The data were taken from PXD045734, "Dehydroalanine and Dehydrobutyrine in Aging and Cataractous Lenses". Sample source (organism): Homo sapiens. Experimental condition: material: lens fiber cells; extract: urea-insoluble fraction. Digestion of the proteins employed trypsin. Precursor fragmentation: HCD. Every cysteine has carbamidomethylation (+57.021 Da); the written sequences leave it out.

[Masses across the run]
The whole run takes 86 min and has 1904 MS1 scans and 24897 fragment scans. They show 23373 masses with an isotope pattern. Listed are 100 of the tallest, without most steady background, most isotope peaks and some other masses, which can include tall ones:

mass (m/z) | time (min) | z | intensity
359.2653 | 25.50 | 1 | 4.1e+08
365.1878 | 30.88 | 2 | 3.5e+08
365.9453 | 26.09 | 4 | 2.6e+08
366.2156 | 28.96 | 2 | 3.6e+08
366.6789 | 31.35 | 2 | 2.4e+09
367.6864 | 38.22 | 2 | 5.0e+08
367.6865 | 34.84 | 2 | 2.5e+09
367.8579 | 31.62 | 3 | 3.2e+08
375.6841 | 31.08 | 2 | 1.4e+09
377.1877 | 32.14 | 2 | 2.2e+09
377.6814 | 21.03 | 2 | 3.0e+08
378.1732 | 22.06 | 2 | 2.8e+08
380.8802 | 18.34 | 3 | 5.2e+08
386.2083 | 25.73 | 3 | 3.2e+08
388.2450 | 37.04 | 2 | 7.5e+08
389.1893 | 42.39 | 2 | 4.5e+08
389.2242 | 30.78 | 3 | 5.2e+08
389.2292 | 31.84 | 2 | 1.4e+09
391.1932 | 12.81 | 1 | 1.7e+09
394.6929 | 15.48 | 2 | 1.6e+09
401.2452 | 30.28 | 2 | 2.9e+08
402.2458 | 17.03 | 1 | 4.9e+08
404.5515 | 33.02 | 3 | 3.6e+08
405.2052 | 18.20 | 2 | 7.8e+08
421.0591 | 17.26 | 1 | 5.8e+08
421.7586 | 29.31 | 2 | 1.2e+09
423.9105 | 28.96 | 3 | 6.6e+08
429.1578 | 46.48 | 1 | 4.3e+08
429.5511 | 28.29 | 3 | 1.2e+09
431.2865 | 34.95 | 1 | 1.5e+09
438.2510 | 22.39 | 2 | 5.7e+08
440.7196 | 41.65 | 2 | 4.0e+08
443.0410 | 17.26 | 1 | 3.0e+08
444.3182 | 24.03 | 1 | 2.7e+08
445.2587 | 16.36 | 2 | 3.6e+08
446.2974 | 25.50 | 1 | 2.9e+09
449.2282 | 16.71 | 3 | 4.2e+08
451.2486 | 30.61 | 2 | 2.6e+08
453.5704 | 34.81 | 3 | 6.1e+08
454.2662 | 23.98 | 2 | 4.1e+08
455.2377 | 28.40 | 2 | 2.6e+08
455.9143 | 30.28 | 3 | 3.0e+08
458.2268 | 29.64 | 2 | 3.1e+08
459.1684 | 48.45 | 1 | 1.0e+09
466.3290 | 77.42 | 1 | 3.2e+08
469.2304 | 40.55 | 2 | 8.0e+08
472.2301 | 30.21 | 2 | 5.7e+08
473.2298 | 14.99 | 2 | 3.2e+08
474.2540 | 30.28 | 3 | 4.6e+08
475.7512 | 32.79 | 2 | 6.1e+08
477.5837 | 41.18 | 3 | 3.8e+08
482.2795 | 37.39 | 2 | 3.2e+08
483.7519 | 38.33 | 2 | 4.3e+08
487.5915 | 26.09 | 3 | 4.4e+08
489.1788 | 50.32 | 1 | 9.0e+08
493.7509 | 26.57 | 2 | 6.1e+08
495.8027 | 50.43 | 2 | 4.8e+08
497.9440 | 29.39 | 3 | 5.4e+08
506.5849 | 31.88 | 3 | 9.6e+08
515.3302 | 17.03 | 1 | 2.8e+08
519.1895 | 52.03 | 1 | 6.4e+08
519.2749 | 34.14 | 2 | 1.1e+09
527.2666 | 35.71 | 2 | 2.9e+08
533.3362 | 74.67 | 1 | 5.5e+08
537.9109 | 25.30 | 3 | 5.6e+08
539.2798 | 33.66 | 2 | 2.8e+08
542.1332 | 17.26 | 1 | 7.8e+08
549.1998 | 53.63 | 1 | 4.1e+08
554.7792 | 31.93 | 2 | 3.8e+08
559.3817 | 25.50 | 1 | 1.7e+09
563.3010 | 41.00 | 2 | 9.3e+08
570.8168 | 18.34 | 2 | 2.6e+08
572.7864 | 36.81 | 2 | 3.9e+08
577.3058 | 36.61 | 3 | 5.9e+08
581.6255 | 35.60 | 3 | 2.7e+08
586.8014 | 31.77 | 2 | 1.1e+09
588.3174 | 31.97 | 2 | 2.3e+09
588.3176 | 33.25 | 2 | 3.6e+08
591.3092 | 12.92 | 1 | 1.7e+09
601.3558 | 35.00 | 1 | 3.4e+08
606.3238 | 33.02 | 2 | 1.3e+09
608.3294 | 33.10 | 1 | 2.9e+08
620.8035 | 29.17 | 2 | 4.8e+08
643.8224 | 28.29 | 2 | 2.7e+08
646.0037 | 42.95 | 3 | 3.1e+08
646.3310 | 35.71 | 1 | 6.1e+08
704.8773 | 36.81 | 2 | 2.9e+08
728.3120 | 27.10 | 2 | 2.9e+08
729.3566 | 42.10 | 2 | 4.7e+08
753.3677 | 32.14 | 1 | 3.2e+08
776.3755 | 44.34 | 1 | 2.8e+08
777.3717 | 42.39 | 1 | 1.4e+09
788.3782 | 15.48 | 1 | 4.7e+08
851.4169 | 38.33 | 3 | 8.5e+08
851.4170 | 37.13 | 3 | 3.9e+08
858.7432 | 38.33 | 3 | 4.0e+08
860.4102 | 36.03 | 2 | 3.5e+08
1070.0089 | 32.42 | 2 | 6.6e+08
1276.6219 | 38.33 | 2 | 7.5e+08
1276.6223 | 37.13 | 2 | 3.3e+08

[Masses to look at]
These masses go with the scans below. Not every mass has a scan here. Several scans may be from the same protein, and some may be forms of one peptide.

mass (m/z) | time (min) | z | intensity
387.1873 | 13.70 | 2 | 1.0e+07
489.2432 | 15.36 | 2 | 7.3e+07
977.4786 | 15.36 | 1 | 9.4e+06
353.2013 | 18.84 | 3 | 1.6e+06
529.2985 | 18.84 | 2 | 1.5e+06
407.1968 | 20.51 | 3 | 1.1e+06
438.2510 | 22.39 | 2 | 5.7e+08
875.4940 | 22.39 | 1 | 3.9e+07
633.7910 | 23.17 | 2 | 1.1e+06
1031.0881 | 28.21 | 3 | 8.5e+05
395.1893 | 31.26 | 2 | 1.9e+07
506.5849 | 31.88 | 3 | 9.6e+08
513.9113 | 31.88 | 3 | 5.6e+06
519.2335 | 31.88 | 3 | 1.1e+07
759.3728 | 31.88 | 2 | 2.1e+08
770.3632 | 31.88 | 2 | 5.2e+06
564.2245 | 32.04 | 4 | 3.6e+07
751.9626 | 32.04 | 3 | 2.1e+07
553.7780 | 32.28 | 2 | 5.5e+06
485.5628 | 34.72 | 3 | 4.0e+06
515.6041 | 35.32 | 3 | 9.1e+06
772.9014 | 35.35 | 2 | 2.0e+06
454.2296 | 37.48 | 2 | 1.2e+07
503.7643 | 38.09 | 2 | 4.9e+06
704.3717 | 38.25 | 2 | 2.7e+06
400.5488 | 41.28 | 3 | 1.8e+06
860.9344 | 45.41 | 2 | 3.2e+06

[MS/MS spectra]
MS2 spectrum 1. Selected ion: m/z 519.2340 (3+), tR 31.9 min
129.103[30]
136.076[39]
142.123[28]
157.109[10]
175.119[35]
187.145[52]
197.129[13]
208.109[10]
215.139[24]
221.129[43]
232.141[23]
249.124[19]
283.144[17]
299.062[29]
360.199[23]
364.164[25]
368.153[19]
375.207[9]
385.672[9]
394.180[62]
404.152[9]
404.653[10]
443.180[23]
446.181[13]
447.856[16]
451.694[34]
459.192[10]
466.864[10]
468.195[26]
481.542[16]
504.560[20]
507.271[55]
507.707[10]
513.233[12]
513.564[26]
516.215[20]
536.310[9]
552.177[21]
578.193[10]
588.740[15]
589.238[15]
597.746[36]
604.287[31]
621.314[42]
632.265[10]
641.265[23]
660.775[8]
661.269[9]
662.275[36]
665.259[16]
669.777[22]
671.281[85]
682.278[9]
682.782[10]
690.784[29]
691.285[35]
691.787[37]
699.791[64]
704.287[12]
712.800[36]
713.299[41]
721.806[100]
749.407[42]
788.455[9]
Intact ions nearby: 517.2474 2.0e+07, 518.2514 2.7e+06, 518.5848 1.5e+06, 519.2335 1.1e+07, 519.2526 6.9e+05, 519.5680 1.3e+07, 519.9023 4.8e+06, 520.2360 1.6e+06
First choice: ITFYEDKNFQGR with a calcium ion in place of two protons (+37.947 Da) (unlocalised)
Probability correct: 90%
Peak identities:
immonium Y	136.076
y1-H2O	157.109
y1	175.119
a2	187.145
b2-H2O	197.129
b2	215.139
internal-TF-CO	221.129
y2	232.141
internal-TF	249.124
y3	360.199
y6^2	375.207
y10^3	447.856
b7-H2O^2	459.192
b7^2	468.195
y11^3	481.542
y4	507.271
y8-NH3^2	507.707
parent-H2O^3	513.233
parent-NH3^3	513.564
y8^2	516.215
y9-H2O^2	588.740
y9-NH3^2	589.238
y9^2	597.746
y5-NH3	604.287
y5	621.314
y10-H2O^2	662.275
y10^2	671.281
b11-NH3^2	682.782
y11-H2O^2	712.800
y11-NH3^2	713.299
y11^2	721.806
y6	749.407

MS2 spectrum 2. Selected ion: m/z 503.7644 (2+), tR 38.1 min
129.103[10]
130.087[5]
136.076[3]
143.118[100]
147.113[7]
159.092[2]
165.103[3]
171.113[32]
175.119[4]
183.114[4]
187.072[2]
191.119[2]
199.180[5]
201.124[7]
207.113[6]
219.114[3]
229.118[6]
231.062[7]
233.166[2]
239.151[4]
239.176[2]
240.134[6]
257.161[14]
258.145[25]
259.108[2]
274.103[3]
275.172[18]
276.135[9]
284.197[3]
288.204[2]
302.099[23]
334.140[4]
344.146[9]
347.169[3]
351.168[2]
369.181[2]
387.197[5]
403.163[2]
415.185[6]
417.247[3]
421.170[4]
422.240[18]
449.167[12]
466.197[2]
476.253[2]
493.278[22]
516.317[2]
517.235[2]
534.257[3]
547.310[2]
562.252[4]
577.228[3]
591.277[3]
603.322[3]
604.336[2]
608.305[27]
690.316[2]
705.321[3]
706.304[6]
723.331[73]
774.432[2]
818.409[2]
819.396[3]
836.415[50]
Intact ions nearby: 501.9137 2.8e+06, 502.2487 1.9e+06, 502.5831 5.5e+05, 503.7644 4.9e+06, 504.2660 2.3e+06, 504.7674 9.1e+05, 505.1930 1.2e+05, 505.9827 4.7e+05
First choice: GLLN(+0.98)DAFQK
Probability correct: 99%
Peak identities:
y1-H2O	129.103
y1-NH3	130.087
a2	143.118
y1	147.113
b2	171.113
internal-DA	187.072
internal-AF-CO	191.119
internal-LN(+0.98)-CO	201.124
internal-AF	219.114
internal-LN(+0.98)	229.118
internal-N(+0.98)D	231.062
y2-H2O	257.161
y2-NH3	258.145
y2	275.172
internal-FQ	276.135
b3	284.197
internal-N(+0.98)DA	302.099
internal-DAF	334.140
internal-LN(+0.98)D	344.146
internal-AFQ	347.169
internal-LN(+0.98)DA	415.185
y3	422.240
internal-N(+0.98)DAF	449.167
y4-NH3	476.253
y4	493.278
y5-NH3	591.277
y5	608.305
y6-H2O	705.321
y6-NH3	706.304
y6	723.331
y7-H2O	818.409
y7-NH3	819.396
y7	836.415

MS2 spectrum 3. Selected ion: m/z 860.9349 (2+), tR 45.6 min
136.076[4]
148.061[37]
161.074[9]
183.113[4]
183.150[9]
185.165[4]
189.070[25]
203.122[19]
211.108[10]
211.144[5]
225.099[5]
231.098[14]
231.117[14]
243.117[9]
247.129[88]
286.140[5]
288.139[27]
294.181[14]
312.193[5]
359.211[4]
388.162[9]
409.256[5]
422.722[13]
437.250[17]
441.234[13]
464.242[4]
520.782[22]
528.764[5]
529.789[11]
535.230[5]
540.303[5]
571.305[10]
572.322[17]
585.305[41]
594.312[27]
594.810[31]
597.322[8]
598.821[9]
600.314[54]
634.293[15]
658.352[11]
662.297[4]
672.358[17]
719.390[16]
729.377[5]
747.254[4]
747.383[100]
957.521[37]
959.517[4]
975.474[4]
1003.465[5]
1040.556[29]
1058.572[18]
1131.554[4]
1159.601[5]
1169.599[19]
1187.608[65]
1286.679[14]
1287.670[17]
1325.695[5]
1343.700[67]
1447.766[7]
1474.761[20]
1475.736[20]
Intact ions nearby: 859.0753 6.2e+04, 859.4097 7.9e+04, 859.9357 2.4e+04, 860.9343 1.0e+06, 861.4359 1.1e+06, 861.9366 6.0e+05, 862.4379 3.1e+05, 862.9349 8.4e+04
First choice: IVSHYFPLTEVGMVE
Probability correct: 99%
Peak identities:
immonium Y	136.076
y1	148.061
internal-GM-CO	161.074
internal-PL-CO	183.150
a2	185.165
internal-GM	189.070
internal-MV-CO	203.122
internal-PL	211.144
internal-SH	225.099
internal-TE	231.098
internal-MV	231.117
y2	247.129
internal-EVG	286.140
internal-VGM	288.139
internal-PLT-H2O	294.181
internal-PLT	312.193
internal-SHY	388.162
a4	409.256
b7^2	422.722
b4	437.250
internal-PLTE	441.234
b9-H2O^2	520.782
b9^2	529.789
internal-SHYF	535.230
internal-PLTEV	540.303
a5	572.322
b10-H2O^2	585.305
b10^2	594.312
b10^2 isotope	594.810
internal-PLTEVG	597.322
b5	600.314
b12^2	672.358
a6	719.390
b6-H2O	729.377
b6	747.383
b8	957.521
b9-H2O	1040.556
b9	1058.572
b10-H2O	1169.599
b10	1187.608
b11	1286.679
b12-H2O	1325.695
b12	1343.700

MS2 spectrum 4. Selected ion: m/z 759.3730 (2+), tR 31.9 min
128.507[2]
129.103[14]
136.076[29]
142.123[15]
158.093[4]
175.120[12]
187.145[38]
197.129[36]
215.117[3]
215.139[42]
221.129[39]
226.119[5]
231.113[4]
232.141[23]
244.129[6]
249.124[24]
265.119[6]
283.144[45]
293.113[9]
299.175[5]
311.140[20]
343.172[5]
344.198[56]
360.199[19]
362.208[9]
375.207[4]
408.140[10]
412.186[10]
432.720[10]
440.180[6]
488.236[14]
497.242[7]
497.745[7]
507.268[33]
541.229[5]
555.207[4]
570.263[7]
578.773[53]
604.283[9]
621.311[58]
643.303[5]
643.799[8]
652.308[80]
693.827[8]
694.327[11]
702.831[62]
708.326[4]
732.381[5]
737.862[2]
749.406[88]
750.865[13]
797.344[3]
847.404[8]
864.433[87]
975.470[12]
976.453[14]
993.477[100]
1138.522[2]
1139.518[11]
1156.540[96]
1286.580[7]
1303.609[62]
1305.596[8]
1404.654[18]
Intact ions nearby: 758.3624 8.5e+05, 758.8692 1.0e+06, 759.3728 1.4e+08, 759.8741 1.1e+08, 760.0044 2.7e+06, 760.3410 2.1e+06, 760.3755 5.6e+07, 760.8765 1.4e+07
Compared with scan 1, this peptide measures about 37.95 Da lighter. Shared peaks include that scan's b2, y1, y2, y3, y4, y5, y6 and y6^2. Shifted by that mass, divided by the ion's charge: scan 1's y8^2 to 497.242, y9^2 to 578.773, y10^2 to 652.308, y11^2 to 702.831.
First choice: ITFYEDKNFQGR
Probability correct: 99%
Peak identities:
immonium Y	136.076
y1-NH3	158.093
y1	175.120
a2	187.145
b2-H2O	197.129
y2-NH3	215.117
b2	215.139
internal-TF-CO	221.129
internal-TF-H2O	231.113
y2	232.141
internal-DK	244.129
internal-TF	249.124
internal-YE-CO	265.119
internal-FY-CO	283.144
internal-YE	293.113
internal-FY	311.140
y3-NH3	343.172
b3-H2O	344.198
y3	360.199
b3	362.208
y6^2	375.207
internal-YED	408.140
internal-TFY	412.186
y7^2	432.720
internal-FYE	440.180
y8-H2O^2	488.236
y8^2	497.242
y8^2 isotope	497.745
y4	507.268
internal-TFYE	541.229
internal-FYED	555.207
y9-NH3^2	570.263
y9^2	578.773
y5-NH3	604.283
y5	621.311
y10-H2O^2	643.303
y10-H2O^2 isotope	643.799
y10^2	652.308
y11-H2O^2	693.827
y11-H2O^2 isotope	694.327
y11^2	702.831
y6-NH3	732.381
y6	749.406
parent-NH3^2	750.865
y7-NH3	847.404
y7	864.433
y8-H2O	975.470
y8-NH3	976.453
y8	993.477
y9-H2O	1138.522
y9-NH3	1139.518
y9	1156.540
y10	1303.609
y11	1404.654

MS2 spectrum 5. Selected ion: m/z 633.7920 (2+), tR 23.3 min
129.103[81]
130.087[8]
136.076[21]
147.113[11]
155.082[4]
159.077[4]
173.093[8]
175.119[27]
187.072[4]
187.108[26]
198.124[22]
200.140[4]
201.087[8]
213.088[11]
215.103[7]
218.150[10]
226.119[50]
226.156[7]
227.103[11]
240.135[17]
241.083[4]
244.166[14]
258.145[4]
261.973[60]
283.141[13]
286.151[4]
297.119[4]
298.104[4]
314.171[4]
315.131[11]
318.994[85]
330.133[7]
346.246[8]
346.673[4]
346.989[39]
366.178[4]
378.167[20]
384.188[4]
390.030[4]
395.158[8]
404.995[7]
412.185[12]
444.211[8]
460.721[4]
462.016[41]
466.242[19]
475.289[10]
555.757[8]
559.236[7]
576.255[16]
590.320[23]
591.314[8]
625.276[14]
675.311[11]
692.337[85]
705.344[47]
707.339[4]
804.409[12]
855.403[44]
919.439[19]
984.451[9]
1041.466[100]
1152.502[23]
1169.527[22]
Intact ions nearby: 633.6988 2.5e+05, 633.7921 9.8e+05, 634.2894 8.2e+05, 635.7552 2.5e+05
First choice: PQGEYPEYQR
Probability correct: 99%
Peak identities:
immonium Y	136.076
internal-GE-CO	159.077
y1	175.119
internal-GE	187.072
a2	198.124
b2	226.119
internal-PE	227.103
b3	283.141
y2-NH3	286.151
internal-QGE-H2O	297.119
internal-QGE	315.131
y5^2	346.673
a4	384.188
b4-NH3	395.158
b4	412.185
y3	466.242
parent-NH3^2	625.276
y5-NH3	675.311
y5	692.337
y6	855.403
y7	984.451
y8	1041.466
y9-NH3	1152.502
y9	1169.527

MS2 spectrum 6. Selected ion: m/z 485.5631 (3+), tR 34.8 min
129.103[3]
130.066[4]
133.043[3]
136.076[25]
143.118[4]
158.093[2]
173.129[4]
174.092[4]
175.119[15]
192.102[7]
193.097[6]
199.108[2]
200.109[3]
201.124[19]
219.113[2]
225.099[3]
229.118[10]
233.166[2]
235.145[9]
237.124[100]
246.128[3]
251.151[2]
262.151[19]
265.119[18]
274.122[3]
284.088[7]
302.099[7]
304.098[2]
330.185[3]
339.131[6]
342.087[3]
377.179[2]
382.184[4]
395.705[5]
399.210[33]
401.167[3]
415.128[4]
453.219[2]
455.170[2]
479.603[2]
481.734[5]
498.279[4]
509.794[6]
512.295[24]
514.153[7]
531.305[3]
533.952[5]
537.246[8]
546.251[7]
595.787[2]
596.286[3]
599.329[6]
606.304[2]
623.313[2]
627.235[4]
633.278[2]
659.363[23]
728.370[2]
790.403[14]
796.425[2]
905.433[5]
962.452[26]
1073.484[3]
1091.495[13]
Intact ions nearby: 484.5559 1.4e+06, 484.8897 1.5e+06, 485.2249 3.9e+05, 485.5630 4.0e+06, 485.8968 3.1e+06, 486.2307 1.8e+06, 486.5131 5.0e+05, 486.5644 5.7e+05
First choice: TYVEGDMFLHSR
Probability correct: 99%
Peak identities:
immonium Y	136.076
y1-NH3	158.093
y1	175.119
y3^2	200.109
internal-VE-CO	201.124
internal-HS	225.099
internal-VE	229.118
a2	237.124
internal-LH	251.151
y2	262.151
b2	265.119
internal-EGD-H2O	284.088
internal-EGD	302.099
internal-GDM	304.098
y5^2	330.185
y3-NH3	382.184
y6^2	395.705
y3	399.210
internal-VEGD	401.167
y7^2	453.219
y8^2	481.734
y4	512.295
y9-H2O^2	537.246
y9^2	546.251
y10^2	595.787
y10^2 isotope	596.286
y5	659.363
y6	790.403
y7	905.433
y8	962.452
y9-H2O	1073.484
y9	1091.495

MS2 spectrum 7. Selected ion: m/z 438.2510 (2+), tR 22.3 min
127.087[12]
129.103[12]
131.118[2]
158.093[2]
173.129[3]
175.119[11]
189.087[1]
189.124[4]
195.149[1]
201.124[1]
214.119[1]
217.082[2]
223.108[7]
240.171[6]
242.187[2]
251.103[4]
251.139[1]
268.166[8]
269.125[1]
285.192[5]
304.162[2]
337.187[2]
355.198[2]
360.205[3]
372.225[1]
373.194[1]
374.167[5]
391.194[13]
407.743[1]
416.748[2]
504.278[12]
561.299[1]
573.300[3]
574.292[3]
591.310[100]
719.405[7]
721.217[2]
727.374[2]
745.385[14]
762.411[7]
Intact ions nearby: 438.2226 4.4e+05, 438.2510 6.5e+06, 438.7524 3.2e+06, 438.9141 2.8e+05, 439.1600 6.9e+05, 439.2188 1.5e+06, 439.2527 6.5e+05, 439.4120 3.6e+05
First choice: GVKTDLSR
Probability correct: 90%
Peak identities:
a2	129.103
y1-NH3	158.093
internal-LS-CO	173.129
y1	175.119
internal-TD-CO	189.087
internal-LS	201.124
internal-TD	217.082
b5^2	251.139
b3-NH3	268.166
b3	285.192
y6^2	360.205
y5-H2O	573.300
y5	591.310
y6	719.405

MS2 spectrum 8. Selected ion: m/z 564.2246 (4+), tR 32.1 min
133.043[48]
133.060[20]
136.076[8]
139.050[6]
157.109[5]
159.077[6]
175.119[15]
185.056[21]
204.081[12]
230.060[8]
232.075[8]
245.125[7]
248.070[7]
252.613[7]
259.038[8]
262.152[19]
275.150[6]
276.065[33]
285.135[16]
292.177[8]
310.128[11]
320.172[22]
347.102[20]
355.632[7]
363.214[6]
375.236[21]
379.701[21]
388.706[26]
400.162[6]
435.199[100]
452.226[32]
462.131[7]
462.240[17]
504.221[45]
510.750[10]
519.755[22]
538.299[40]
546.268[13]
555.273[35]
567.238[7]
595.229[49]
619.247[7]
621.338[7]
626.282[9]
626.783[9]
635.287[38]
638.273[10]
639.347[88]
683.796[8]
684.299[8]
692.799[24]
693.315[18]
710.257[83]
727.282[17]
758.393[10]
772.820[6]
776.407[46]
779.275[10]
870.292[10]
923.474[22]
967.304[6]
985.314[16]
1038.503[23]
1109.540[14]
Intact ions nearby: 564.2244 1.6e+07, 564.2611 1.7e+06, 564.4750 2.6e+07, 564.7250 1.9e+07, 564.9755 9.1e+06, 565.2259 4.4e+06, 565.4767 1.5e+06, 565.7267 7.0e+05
First choice: RYDCDCDCADFHTYLSR
Probability correct: 99%
Peak identities:
immonium C(cam)	133.043
immonium Y	136.076
y1-H2O	157.109
y1	175.119
internal-CA-CO	204.081
internal-CA	232.075
y2-NH3	245.125
internal-DC-CO	248.070
y2	262.152
internal-DC	276.065
internal-FH	285.135
a2	292.177
b2	320.172
internal-DCA	347.102
b5^2	355.632
y3	375.236
y6-H2O^2	379.701
y6^2	388.706
internal-DFH	400.162
b3	435.199
internal-DCAD	462.131
y7^2	462.240
y8-H2O^2	510.750
y8^2	519.755
y4	538.299
y9-H2O^2	546.268
y9^2	555.273
a4	567.238
b4	595.229
y5-H2O	621.338
y10-H2O^2	626.282
y10-H2O^2 isotope	626.783
y10^2	635.287
y5	639.347
y11-H2O^2	683.796
y11-H2O^2 isotope	684.299
y11^2	692.799
b5	710.257
y6-H2O	758.393
y12^2	772.820
y6	776.407
b6	870.292
y7	923.474
b7-H2O	967.304
b7	985.314
y8	1038.503
y9	1109.540

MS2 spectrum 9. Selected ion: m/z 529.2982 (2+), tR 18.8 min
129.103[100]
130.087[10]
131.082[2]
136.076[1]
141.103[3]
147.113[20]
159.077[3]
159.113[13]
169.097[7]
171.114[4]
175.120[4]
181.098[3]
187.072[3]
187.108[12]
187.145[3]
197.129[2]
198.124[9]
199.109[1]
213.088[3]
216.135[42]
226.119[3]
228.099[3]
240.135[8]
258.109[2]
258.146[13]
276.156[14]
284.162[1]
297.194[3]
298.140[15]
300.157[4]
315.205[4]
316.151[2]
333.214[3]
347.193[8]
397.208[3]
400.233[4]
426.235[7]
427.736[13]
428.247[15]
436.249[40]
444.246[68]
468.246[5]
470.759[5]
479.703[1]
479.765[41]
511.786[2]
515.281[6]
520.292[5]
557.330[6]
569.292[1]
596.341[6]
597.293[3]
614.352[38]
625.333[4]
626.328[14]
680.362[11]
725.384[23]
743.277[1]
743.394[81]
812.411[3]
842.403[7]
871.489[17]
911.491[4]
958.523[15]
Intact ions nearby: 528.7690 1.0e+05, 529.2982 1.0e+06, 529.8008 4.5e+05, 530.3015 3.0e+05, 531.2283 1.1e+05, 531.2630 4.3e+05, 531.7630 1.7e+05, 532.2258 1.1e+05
First choice: VSKQ(+0.98)GLPAEK
Probability correct: 98%
Peak identities:
y1-H2O	129.103
y1-NH3	130.087
y1	147.113
internal-Q(+0.98)G-CO	159.077
a2	159.113
b2-H2O	169.097
internal-GL	171.114
internal-Q(+0.98)G	187.072
b2	187.108
internal-SK-H2O	198.124
internal-SK	216.135
y2-H2O	258.146
y2	276.156
b3-H2O	297.194
internal-PAE	298.140
internal-Q(+0.98)GL	300.157
b3	315.205
y3	347.193
internal-Q(+0.98)GLP	397.208
b4-H2O	426.235
y8-NH3^2	427.736
y8^2	436.249
b4	444.246
y9-H2O^2	470.759
y9^2	479.765
parent-H2O^2	520.292
y5	557.330
b6-H2O	596.341
b6	614.352
y7-H2O	725.384
y7	743.394
y8	871.489
b9	911.491
y9	958.523

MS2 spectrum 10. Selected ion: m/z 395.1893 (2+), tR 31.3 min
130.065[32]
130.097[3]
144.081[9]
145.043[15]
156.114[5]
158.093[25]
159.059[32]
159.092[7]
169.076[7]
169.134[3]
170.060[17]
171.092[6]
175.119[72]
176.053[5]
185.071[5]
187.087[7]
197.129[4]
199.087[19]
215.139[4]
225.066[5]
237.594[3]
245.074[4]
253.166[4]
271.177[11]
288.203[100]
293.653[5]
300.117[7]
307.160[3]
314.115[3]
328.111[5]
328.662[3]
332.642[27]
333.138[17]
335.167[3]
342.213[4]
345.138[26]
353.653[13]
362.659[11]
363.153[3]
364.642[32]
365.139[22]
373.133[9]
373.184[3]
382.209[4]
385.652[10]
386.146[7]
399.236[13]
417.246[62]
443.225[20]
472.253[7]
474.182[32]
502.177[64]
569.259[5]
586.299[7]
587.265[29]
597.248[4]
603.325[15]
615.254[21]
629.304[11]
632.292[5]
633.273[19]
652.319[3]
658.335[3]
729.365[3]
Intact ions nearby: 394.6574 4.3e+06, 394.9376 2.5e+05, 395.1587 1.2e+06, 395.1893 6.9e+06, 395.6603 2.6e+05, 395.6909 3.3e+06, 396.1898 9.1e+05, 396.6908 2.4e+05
First choice: not identified

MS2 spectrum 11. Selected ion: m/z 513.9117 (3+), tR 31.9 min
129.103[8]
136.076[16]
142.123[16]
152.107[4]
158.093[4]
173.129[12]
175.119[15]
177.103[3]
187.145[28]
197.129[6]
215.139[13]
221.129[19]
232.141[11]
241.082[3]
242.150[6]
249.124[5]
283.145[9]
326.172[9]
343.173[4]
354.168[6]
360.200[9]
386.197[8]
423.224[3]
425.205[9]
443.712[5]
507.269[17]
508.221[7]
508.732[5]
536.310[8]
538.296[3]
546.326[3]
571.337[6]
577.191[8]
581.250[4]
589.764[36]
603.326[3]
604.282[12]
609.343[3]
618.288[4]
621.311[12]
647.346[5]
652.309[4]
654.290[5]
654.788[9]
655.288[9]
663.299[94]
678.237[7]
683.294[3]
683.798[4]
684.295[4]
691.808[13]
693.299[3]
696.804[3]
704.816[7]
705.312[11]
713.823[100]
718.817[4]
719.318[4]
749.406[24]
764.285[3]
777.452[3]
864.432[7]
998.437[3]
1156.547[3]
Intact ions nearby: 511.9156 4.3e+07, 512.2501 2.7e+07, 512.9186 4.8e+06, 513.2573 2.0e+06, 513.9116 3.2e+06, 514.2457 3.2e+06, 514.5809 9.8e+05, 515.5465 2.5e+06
Relative to scan 4, this peptide measures about 21.98 Da heavier. The peaks in common include scan 4's b2, y1, y2, y3, y4, y5, y6 and y7. Shifted by that mass, divided by the ion's charge: that scan's y9^2 to 589.764, y10^2 to 663.299, y11^2 to 713.823.
First choice: ITFYEDKNFQGR + a sodium ion in place of a proton (+21.982 Da) (site open)
Probability correct: 90%
Peak identities:
immonium Y	136.076
y1-NH3	158.093
y1	175.119
a2	187.145
b2-H2O	197.129
b2	215.139
internal-TF-CO	221.129
y2	232.141
internal-TF	249.124
y3-NH3	343.173
y3	360.200
y4	507.269
internal-FYE(+21.98)D	577.191
y9-NH3^2	581.250
y9^2	589.764
y5-NH3	604.282
y5	621.311
y10-H2O^2	654.290
y10^2	663.299
y11-H2O^2	704.816
y11-NH3^2	705.312
y11^2	713.823
y6	749.406
y7	864.432
y8-NH3	998.437

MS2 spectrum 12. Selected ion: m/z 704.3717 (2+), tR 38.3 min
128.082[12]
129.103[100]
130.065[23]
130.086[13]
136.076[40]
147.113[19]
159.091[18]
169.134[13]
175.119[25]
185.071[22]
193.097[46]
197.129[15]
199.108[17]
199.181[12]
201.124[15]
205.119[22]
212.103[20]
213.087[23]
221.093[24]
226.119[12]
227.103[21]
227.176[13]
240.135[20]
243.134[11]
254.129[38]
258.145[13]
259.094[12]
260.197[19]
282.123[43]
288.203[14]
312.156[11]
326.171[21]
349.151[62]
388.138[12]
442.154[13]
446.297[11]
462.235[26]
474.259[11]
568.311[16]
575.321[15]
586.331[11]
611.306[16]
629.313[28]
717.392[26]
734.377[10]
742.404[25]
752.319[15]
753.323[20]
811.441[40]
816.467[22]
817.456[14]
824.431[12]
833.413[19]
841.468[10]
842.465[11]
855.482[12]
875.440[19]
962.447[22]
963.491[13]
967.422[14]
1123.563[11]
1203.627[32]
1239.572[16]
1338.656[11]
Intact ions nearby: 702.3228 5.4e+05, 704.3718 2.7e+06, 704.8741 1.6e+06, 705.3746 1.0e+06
First choice: GYQLLEEEKIVS
Probability correct: 99%
Peak identities:
immonium Y	136.076
a2	193.097
y2	205.119
b2	221.093
b3	349.151
internal-EEE	388.138
y4	446.297
b4	462.235
b5	575.321
b7	833.413
b8	962.447
b10	1203.627

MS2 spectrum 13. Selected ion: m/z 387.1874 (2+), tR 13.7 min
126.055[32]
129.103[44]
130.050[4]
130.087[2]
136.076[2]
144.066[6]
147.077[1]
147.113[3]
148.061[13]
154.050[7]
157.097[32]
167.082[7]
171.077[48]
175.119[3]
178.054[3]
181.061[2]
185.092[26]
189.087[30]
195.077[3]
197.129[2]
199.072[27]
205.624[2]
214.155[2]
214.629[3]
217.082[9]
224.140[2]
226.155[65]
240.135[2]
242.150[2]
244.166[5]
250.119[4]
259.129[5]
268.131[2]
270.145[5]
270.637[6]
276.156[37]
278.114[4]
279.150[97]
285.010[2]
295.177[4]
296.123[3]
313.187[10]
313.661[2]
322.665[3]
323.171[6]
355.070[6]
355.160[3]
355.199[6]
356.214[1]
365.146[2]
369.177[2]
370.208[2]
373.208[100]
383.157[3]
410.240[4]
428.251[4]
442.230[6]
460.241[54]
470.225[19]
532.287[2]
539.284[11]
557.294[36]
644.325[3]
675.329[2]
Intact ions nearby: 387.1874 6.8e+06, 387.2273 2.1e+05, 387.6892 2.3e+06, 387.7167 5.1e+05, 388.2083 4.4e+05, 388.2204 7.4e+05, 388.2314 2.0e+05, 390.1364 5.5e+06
First choice: ESPSPEK
Probability correct: 70%
Peak identities:
y1-H2O	129.103
y1-NH3	130.087
y1	147.113
internal-SP-CO	157.097
internal-SP-H2O	167.082
internal-SP	185.092
a2	189.087
b2-H2O	199.072
b2	217.082
y2-NH3	259.129
y5-H2O^2	270.145
y5-NH3^2	270.637
y2	276.156
y5^2	279.150
b3-H2O	296.123
y6-H2O^2	313.661
y6^2	322.665
y3-H2O	355.199
internal-SPSP	369.177
y3	373.208
b4-H2O	383.157
y4-H2O	442.230
y4	460.241
y5-H2O	539.284
y5	557.294
y6	644.325

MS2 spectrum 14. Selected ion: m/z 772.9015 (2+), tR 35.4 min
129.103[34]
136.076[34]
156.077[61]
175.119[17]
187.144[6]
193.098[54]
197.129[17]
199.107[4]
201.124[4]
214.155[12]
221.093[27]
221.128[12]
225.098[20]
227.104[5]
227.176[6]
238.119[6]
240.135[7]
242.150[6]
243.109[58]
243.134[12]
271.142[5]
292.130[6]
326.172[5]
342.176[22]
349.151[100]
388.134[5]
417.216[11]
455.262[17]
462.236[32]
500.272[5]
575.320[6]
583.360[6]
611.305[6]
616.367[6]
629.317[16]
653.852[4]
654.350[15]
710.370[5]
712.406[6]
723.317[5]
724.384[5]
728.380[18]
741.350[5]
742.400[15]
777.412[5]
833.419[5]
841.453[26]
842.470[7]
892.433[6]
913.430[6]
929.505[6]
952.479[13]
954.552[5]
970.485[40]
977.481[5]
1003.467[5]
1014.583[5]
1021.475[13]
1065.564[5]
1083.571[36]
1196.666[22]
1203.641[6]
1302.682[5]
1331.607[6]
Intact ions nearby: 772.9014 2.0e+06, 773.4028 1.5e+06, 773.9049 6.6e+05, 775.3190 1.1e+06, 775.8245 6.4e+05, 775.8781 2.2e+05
Against scan 12, this peptide measures about 137.06 Da heavier. Recurring here: that scan's b2, b3, b4, b5, b7 and b10. Moved by the same mass: scan 12's y2 to 342.176 (y3 here), y4 to 583.360 (y5 here).
First choice: GYQLLEEEKIVSH
Probability correct: 99%
Peak identities:
immonium Y	136.076
y1	156.077
a2	193.098
internal-QL-CO	214.155
b2	221.093
y2-H2O	225.098
internal-LL	227.176
internal-QL	242.150
y2	243.109
internal-LE	243.134
internal-YQ	292.130
y3	342.176
b3	349.151
internal-EEE	388.134
y4	455.262
b4	462.236
internal-EEKI	500.272
b5	575.320
y5	583.360
y11-H2O^2	653.852
y11-NH3^2	654.350
y6	712.406
b7	833.419
y7	841.453
y8-H2O	952.479
y8	970.485
y9-H2O	1065.564
y9	1083.571
y10	1196.666
b10	1203.641
b11	1302.682

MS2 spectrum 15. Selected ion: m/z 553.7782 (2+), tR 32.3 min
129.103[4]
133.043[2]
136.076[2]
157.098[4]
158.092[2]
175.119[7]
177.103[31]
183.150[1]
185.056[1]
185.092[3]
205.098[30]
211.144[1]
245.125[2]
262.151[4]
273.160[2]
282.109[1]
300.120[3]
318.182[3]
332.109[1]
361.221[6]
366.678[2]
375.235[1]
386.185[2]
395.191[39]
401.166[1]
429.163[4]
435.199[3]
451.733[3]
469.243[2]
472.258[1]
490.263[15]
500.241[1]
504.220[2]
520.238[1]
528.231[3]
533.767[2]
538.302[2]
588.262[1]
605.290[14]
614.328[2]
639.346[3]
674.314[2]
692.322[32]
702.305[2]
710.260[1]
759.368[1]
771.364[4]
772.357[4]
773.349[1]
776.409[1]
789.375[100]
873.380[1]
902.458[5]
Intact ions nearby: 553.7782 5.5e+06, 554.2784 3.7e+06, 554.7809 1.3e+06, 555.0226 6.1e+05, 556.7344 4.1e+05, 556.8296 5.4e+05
First choice: GFLPSDEVSR
Probability correct: 99%
Peak identities:
internal-PS-CO	157.098
y1-NH3	158.092
y1	175.119
a2	177.103
internal-LP-CO	183.150
internal-PS	185.092
b2	205.098
internal-LP	211.144
y2-NH3	245.125
y2	262.151
internal-PSD-H2O	282.109
internal-PSD	300.120
b3	318.182
internal-SDE	332.109
y3	361.221
y7-H2O^2	386.185
y7^2	395.191
internal-PSDE	429.163
y8^2	451.733
y4	490.263
internal-PSDEV	528.231
y5-NH3	588.262
y5	605.290
y6-H2O	674.314
y6	692.322
y7-H2O	771.364
y7	789.375
y8	902.458

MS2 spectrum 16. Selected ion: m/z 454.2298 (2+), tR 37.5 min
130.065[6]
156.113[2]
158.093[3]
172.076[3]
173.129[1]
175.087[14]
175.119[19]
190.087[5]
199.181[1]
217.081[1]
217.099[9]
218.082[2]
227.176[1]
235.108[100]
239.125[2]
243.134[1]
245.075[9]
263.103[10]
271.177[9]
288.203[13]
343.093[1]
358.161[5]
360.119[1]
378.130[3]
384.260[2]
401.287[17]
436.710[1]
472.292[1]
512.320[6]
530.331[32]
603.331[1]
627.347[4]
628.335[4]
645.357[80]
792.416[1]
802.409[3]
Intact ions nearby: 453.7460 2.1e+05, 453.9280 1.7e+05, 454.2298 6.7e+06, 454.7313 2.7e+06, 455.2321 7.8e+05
First choice: N(+0.98)FDEILR
Probability correct: 99%
Peak identities:
y1-NH3	158.093
y1	175.119
internal-IL-CO	199.181
internal-IL	227.176
a2	235.108
internal-EI	243.134
b2	263.103
y2-NH3	271.177
y2	288.203
internal-DEI	358.161
b3-H2O	360.119
b3	378.130
y3-NH3	384.260
y3	401.287
y4-H2O	512.320
y4	530.331
y5-H2O	627.347
y5-NH3	628.335
y5	645.357

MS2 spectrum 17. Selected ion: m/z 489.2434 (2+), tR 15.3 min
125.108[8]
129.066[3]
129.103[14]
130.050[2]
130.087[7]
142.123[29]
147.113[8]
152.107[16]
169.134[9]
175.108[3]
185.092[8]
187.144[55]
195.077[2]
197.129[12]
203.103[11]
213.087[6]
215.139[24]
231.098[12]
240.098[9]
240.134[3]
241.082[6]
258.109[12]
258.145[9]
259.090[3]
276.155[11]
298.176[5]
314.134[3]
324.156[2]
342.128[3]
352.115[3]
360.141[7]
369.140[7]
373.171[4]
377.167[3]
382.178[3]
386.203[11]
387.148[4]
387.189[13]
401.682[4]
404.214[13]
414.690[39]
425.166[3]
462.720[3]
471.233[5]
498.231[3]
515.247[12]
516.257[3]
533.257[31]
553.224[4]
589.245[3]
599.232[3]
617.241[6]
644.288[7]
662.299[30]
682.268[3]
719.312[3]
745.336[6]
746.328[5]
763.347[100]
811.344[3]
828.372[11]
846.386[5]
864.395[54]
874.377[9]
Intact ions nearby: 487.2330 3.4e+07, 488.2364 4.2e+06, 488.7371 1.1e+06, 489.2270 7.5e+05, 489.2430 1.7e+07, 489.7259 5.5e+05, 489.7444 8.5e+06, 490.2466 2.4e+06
First choice: LTTEEQEK
Probability correct: 99%
Peak identities:
y1-H2O	129.103
y1-NH3	130.087
y1	147.113
internal-TT-CO	175.108
internal-TT-H2O	185.092
a2	187.144
b2-H2O	197.129
internal-TT	203.103
internal-TE-H2O	213.087
b2	215.139
internal-TE	231.098
internal-EQ-H2O	240.098
internal-EE-H2O	241.082
internal-EQ	258.109
y2-H2O	258.145
internal-EE	259.090
y2	276.155
b3-H2O	298.176
internal-TEE-H2O	342.128
internal-TEE	360.141
internal-EEQ-H2O	369.140
y6-H2O^2	373.171
y6^2	382.178
y3-H2O	386.203
internal-EEQ	387.148
y3-NH3	387.189
y3	404.214
y4-H2O	515.247
y4	533.257
y5-H2O	644.288
y5	662.299
y6-H2O	745.336
y6	763.347
y7-H2O	846.386
y7	864.395

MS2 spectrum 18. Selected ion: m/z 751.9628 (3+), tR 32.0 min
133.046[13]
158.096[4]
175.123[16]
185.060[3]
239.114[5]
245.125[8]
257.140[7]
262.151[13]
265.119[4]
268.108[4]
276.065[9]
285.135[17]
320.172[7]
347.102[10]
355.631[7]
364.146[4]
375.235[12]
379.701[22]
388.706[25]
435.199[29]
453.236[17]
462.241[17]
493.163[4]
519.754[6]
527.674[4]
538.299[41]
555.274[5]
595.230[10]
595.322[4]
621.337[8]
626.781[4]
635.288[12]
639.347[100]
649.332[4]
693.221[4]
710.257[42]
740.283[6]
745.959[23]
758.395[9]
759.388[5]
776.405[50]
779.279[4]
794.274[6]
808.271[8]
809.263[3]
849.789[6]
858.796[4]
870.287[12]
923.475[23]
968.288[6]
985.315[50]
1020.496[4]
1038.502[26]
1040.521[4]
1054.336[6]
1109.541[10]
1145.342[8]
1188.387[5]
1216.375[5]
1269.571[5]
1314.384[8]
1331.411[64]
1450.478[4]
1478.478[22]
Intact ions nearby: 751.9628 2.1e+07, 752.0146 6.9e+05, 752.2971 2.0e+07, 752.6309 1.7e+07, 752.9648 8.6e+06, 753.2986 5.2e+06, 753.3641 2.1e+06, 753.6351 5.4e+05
The same neutral mass as scan 8, in a different charge state and at about the same time. Recurring here: scan 8's y6^2, y7, y7^2, y8, y8^2, y9, y9^2 and y10^2.
First choice: RYDCDCDCADFHTYLSR
Probability correct: 99%
Peak identities:
internal-HT	239.114
y2-NH3	245.125
internal-FH-CO	257.140
y2	262.151
internal-TY	265.119
internal-DC	276.065
internal-FH	285.135
b2	320.172
internal-DCA	347.102
b5^2	355.631
y3	375.235
y6-H2O^2	379.701
y6^2	388.706
b3	435.199
y7-H2O^2	453.236
y7^2	462.241
b7^2	493.163
y8^2	519.754
y4	538.299
y9^2	555.274
b4	595.230
y5-H2O	621.337
y10^2	635.288
y5	639.347
b5	710.257
parent-H2O^3	745.959
y6-H2O	758.395
y6	776.405
b12^2	808.271
b13-H2O^2	849.789
b13^2	858.796
b6	870.287
y7	923.475
b7-NH3	968.288
b7	985.315
y8-H2O	1020.496
y8	1038.502
y9	1109.541
b8	1145.342
a9	1188.387
b9	1216.375
y10	1269.571
b10-NH3	1314.384
b10	1331.411
a11	1450.478
b11	1478.478

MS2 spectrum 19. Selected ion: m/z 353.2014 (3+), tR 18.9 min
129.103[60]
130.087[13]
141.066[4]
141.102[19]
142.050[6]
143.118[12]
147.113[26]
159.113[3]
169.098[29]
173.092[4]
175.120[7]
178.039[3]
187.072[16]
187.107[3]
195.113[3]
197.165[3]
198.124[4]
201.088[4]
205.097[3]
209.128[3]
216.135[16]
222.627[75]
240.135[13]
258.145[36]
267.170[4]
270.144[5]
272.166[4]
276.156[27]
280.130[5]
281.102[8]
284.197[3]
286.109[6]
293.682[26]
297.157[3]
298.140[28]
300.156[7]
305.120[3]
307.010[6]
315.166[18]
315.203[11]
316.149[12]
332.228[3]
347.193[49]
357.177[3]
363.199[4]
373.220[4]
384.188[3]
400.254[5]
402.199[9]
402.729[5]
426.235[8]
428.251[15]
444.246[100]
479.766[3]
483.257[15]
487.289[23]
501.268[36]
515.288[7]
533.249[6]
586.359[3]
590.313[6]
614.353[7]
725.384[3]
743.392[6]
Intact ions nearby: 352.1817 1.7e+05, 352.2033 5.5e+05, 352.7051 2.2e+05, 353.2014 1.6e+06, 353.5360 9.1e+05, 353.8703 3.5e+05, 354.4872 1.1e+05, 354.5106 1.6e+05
Same neutral mass as scan 9, in a different charge state and at about the same time. The peaks in common include scan 9's b3, b4, b6, y1, y2, y3, y7 and y9^2.
First choice: VSKQ(+0.98)GLPAEK
Probability correct: 99%
Peak identities:
y1-H2O	129.103
y1-NH3	130.087
y1	147.113
a2	159.113
b2-H2O	169.098
internal-AE-CO	173.092
internal-Q(+0.98)G	187.072
b2	187.107
internal-SK-H2O	198.124
internal-AE	201.088
internal-SK	216.135
b4^2	222.627
y2-H2O	258.145
y2	276.156
internal-PAE-H2O	280.130
internal-PAE	298.140
internal-Q(+0.98)GL	300.156
internal-KQ(+0.98)G	315.166
b3	315.203
y3	347.193
y7-H2O^2	363.199
internal-SKQ(+0.98)G	402.199
b4-H2O	426.235
internal-KQ(+0.98)GL	428.251
b4	444.246
y9^2	479.766
b5-H2O	483.257
b5	501.268
a6	586.359
b6	614.353
y7-H2O	725.384
y7	743.392

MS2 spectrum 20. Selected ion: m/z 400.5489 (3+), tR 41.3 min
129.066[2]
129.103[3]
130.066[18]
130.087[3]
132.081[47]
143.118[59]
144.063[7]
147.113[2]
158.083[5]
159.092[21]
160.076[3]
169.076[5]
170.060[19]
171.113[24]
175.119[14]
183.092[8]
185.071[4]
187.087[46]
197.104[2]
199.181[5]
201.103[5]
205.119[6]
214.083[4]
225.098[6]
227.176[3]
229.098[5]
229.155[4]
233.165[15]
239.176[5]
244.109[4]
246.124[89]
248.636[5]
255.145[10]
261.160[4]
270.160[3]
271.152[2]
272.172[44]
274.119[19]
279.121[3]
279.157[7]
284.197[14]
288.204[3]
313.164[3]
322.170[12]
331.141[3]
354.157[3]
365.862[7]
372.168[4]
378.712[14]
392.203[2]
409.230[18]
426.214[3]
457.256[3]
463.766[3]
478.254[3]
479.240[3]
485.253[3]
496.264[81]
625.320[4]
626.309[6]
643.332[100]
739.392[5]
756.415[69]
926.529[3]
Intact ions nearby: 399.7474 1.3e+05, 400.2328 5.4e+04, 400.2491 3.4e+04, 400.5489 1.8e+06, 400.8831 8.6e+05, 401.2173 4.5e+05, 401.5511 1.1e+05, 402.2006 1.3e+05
First choice: SWGILFSHPR
Probability correct: 99%
Peak identities:
internal-GI-CO	143.118
immonium W	159.092
internal-GI	171.113
y1	175.119
internal-SH-CO	197.104
internal-IL-CO	199.181
y3^2	205.119
internal-SH	225.098
internal-IL	227.176
internal-LF-CO	233.165
internal-WG	244.109
a2	246.124
y4^2	248.636
y2-NH3	255.145
internal-LF	261.160
y2	272.172
b2	274.119
internal-GIL	284.197
y5-H2O^2	313.164
y5^2	322.170
b3	331.141
internal-FSH-H2O	354.157
internal-FSH	372.168
y6^2	378.712
y3-NH3	392.203
y3	409.230
b4-H2O	426.214
y8^2	463.766
y4-H2O	478.254
y4-NH3	479.240
internal-LFSH	485.253
y4	496.264
y5-H2O	625.320
y5-NH3	626.309
y5	643.332
y6-NH3	739.392
y6	756.415
y8	926.529

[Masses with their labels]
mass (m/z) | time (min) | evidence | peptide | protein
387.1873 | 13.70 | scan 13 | ESPSPEK (uncertain) | -
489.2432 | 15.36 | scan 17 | LTTEEQEK | GJA8
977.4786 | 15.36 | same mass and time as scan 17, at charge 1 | LTTEEQEK | GJA8
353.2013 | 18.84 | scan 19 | VSKQ(+0.98)GLPAEK | GJA8
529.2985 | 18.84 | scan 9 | VSKQ(+0.98)GLPAEK | GJA8
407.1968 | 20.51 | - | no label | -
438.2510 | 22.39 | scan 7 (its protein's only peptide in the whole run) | GVKTDLSR | ZNF415 (rests on one peptide)
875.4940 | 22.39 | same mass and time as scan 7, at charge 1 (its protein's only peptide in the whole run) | GVKTDLSR | ZNF415 (rests on one peptide)
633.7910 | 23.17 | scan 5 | PQGEYPEYQR | CRYGS
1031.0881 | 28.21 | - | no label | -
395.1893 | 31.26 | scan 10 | no label | -
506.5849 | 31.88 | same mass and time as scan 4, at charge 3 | ITFYEDKNFQGR | CRYGS
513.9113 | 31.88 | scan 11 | ITFYEDKNFQGR with a sodium ion in place of a proton (+21.982 Da) (unlocalised) | CRYGS
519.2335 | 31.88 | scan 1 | ITFYEDKNFQGR and a calcium ion in place of two protons (+37.947 Da), position not fixed by the fragments | CRYGS
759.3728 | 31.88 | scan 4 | ITFYEDKNFQGR | CRYGS
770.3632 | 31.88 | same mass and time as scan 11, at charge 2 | ITFYEDKNFQGR + a sodium ion in place of a proton (+21.982 Da) (site open) | CRYGS
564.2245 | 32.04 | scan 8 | RYDCDCDCADFHTYLSR | CRYGS
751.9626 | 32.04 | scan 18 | RYDCDCDCADFHTYLSR | CRYGS
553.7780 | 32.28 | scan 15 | GFLPSDEVSR | TMEM117
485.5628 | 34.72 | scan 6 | TYVEGDMFLHSR | TMEM117
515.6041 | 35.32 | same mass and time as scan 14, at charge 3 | GYQLLEEEKIVSH | GJA8
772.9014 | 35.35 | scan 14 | GYQLLEEEKIVSH | GJA8
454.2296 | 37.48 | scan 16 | N(+0.98)FDEILR | PRDX6
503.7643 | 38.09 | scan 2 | GLLN(+0.98)DAFQK | EPHX2
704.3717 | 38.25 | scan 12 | GYQLLEEEKIVS | GJA8
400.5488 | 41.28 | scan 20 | SWGILFSHPR | PRDX6
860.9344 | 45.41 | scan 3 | IVSHYFPLTEVGMVE | GJA8

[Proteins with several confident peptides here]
- Scans 1, 4, 5, 8, 11 and 18: 3 peptides of Gamma-crystallin S (CRYGS, P22914). These scans cover residues 8-36 and 63-72 of its 178 residues.
- Scans 3, 9, 12, 14, 17 and 19: 5 peptides of Gap junction alpha-8 protein (GJA8, P48165). These scans cover residues 265-288, 356-363 and 391-400 of its 433 residues.
- Scans 6 and 15: 2 peptides of Transmembrane protein 117 (TMEM117, Q9H0C3). These scans cover residues 230-239 and 373-384 of its 514 residues.
- Scans 16 and 20: 2 peptides of Peroxiredoxin-6 (PRDX6, P30041). These scans cover residues 32-41 and 156-162 of its 224 residues.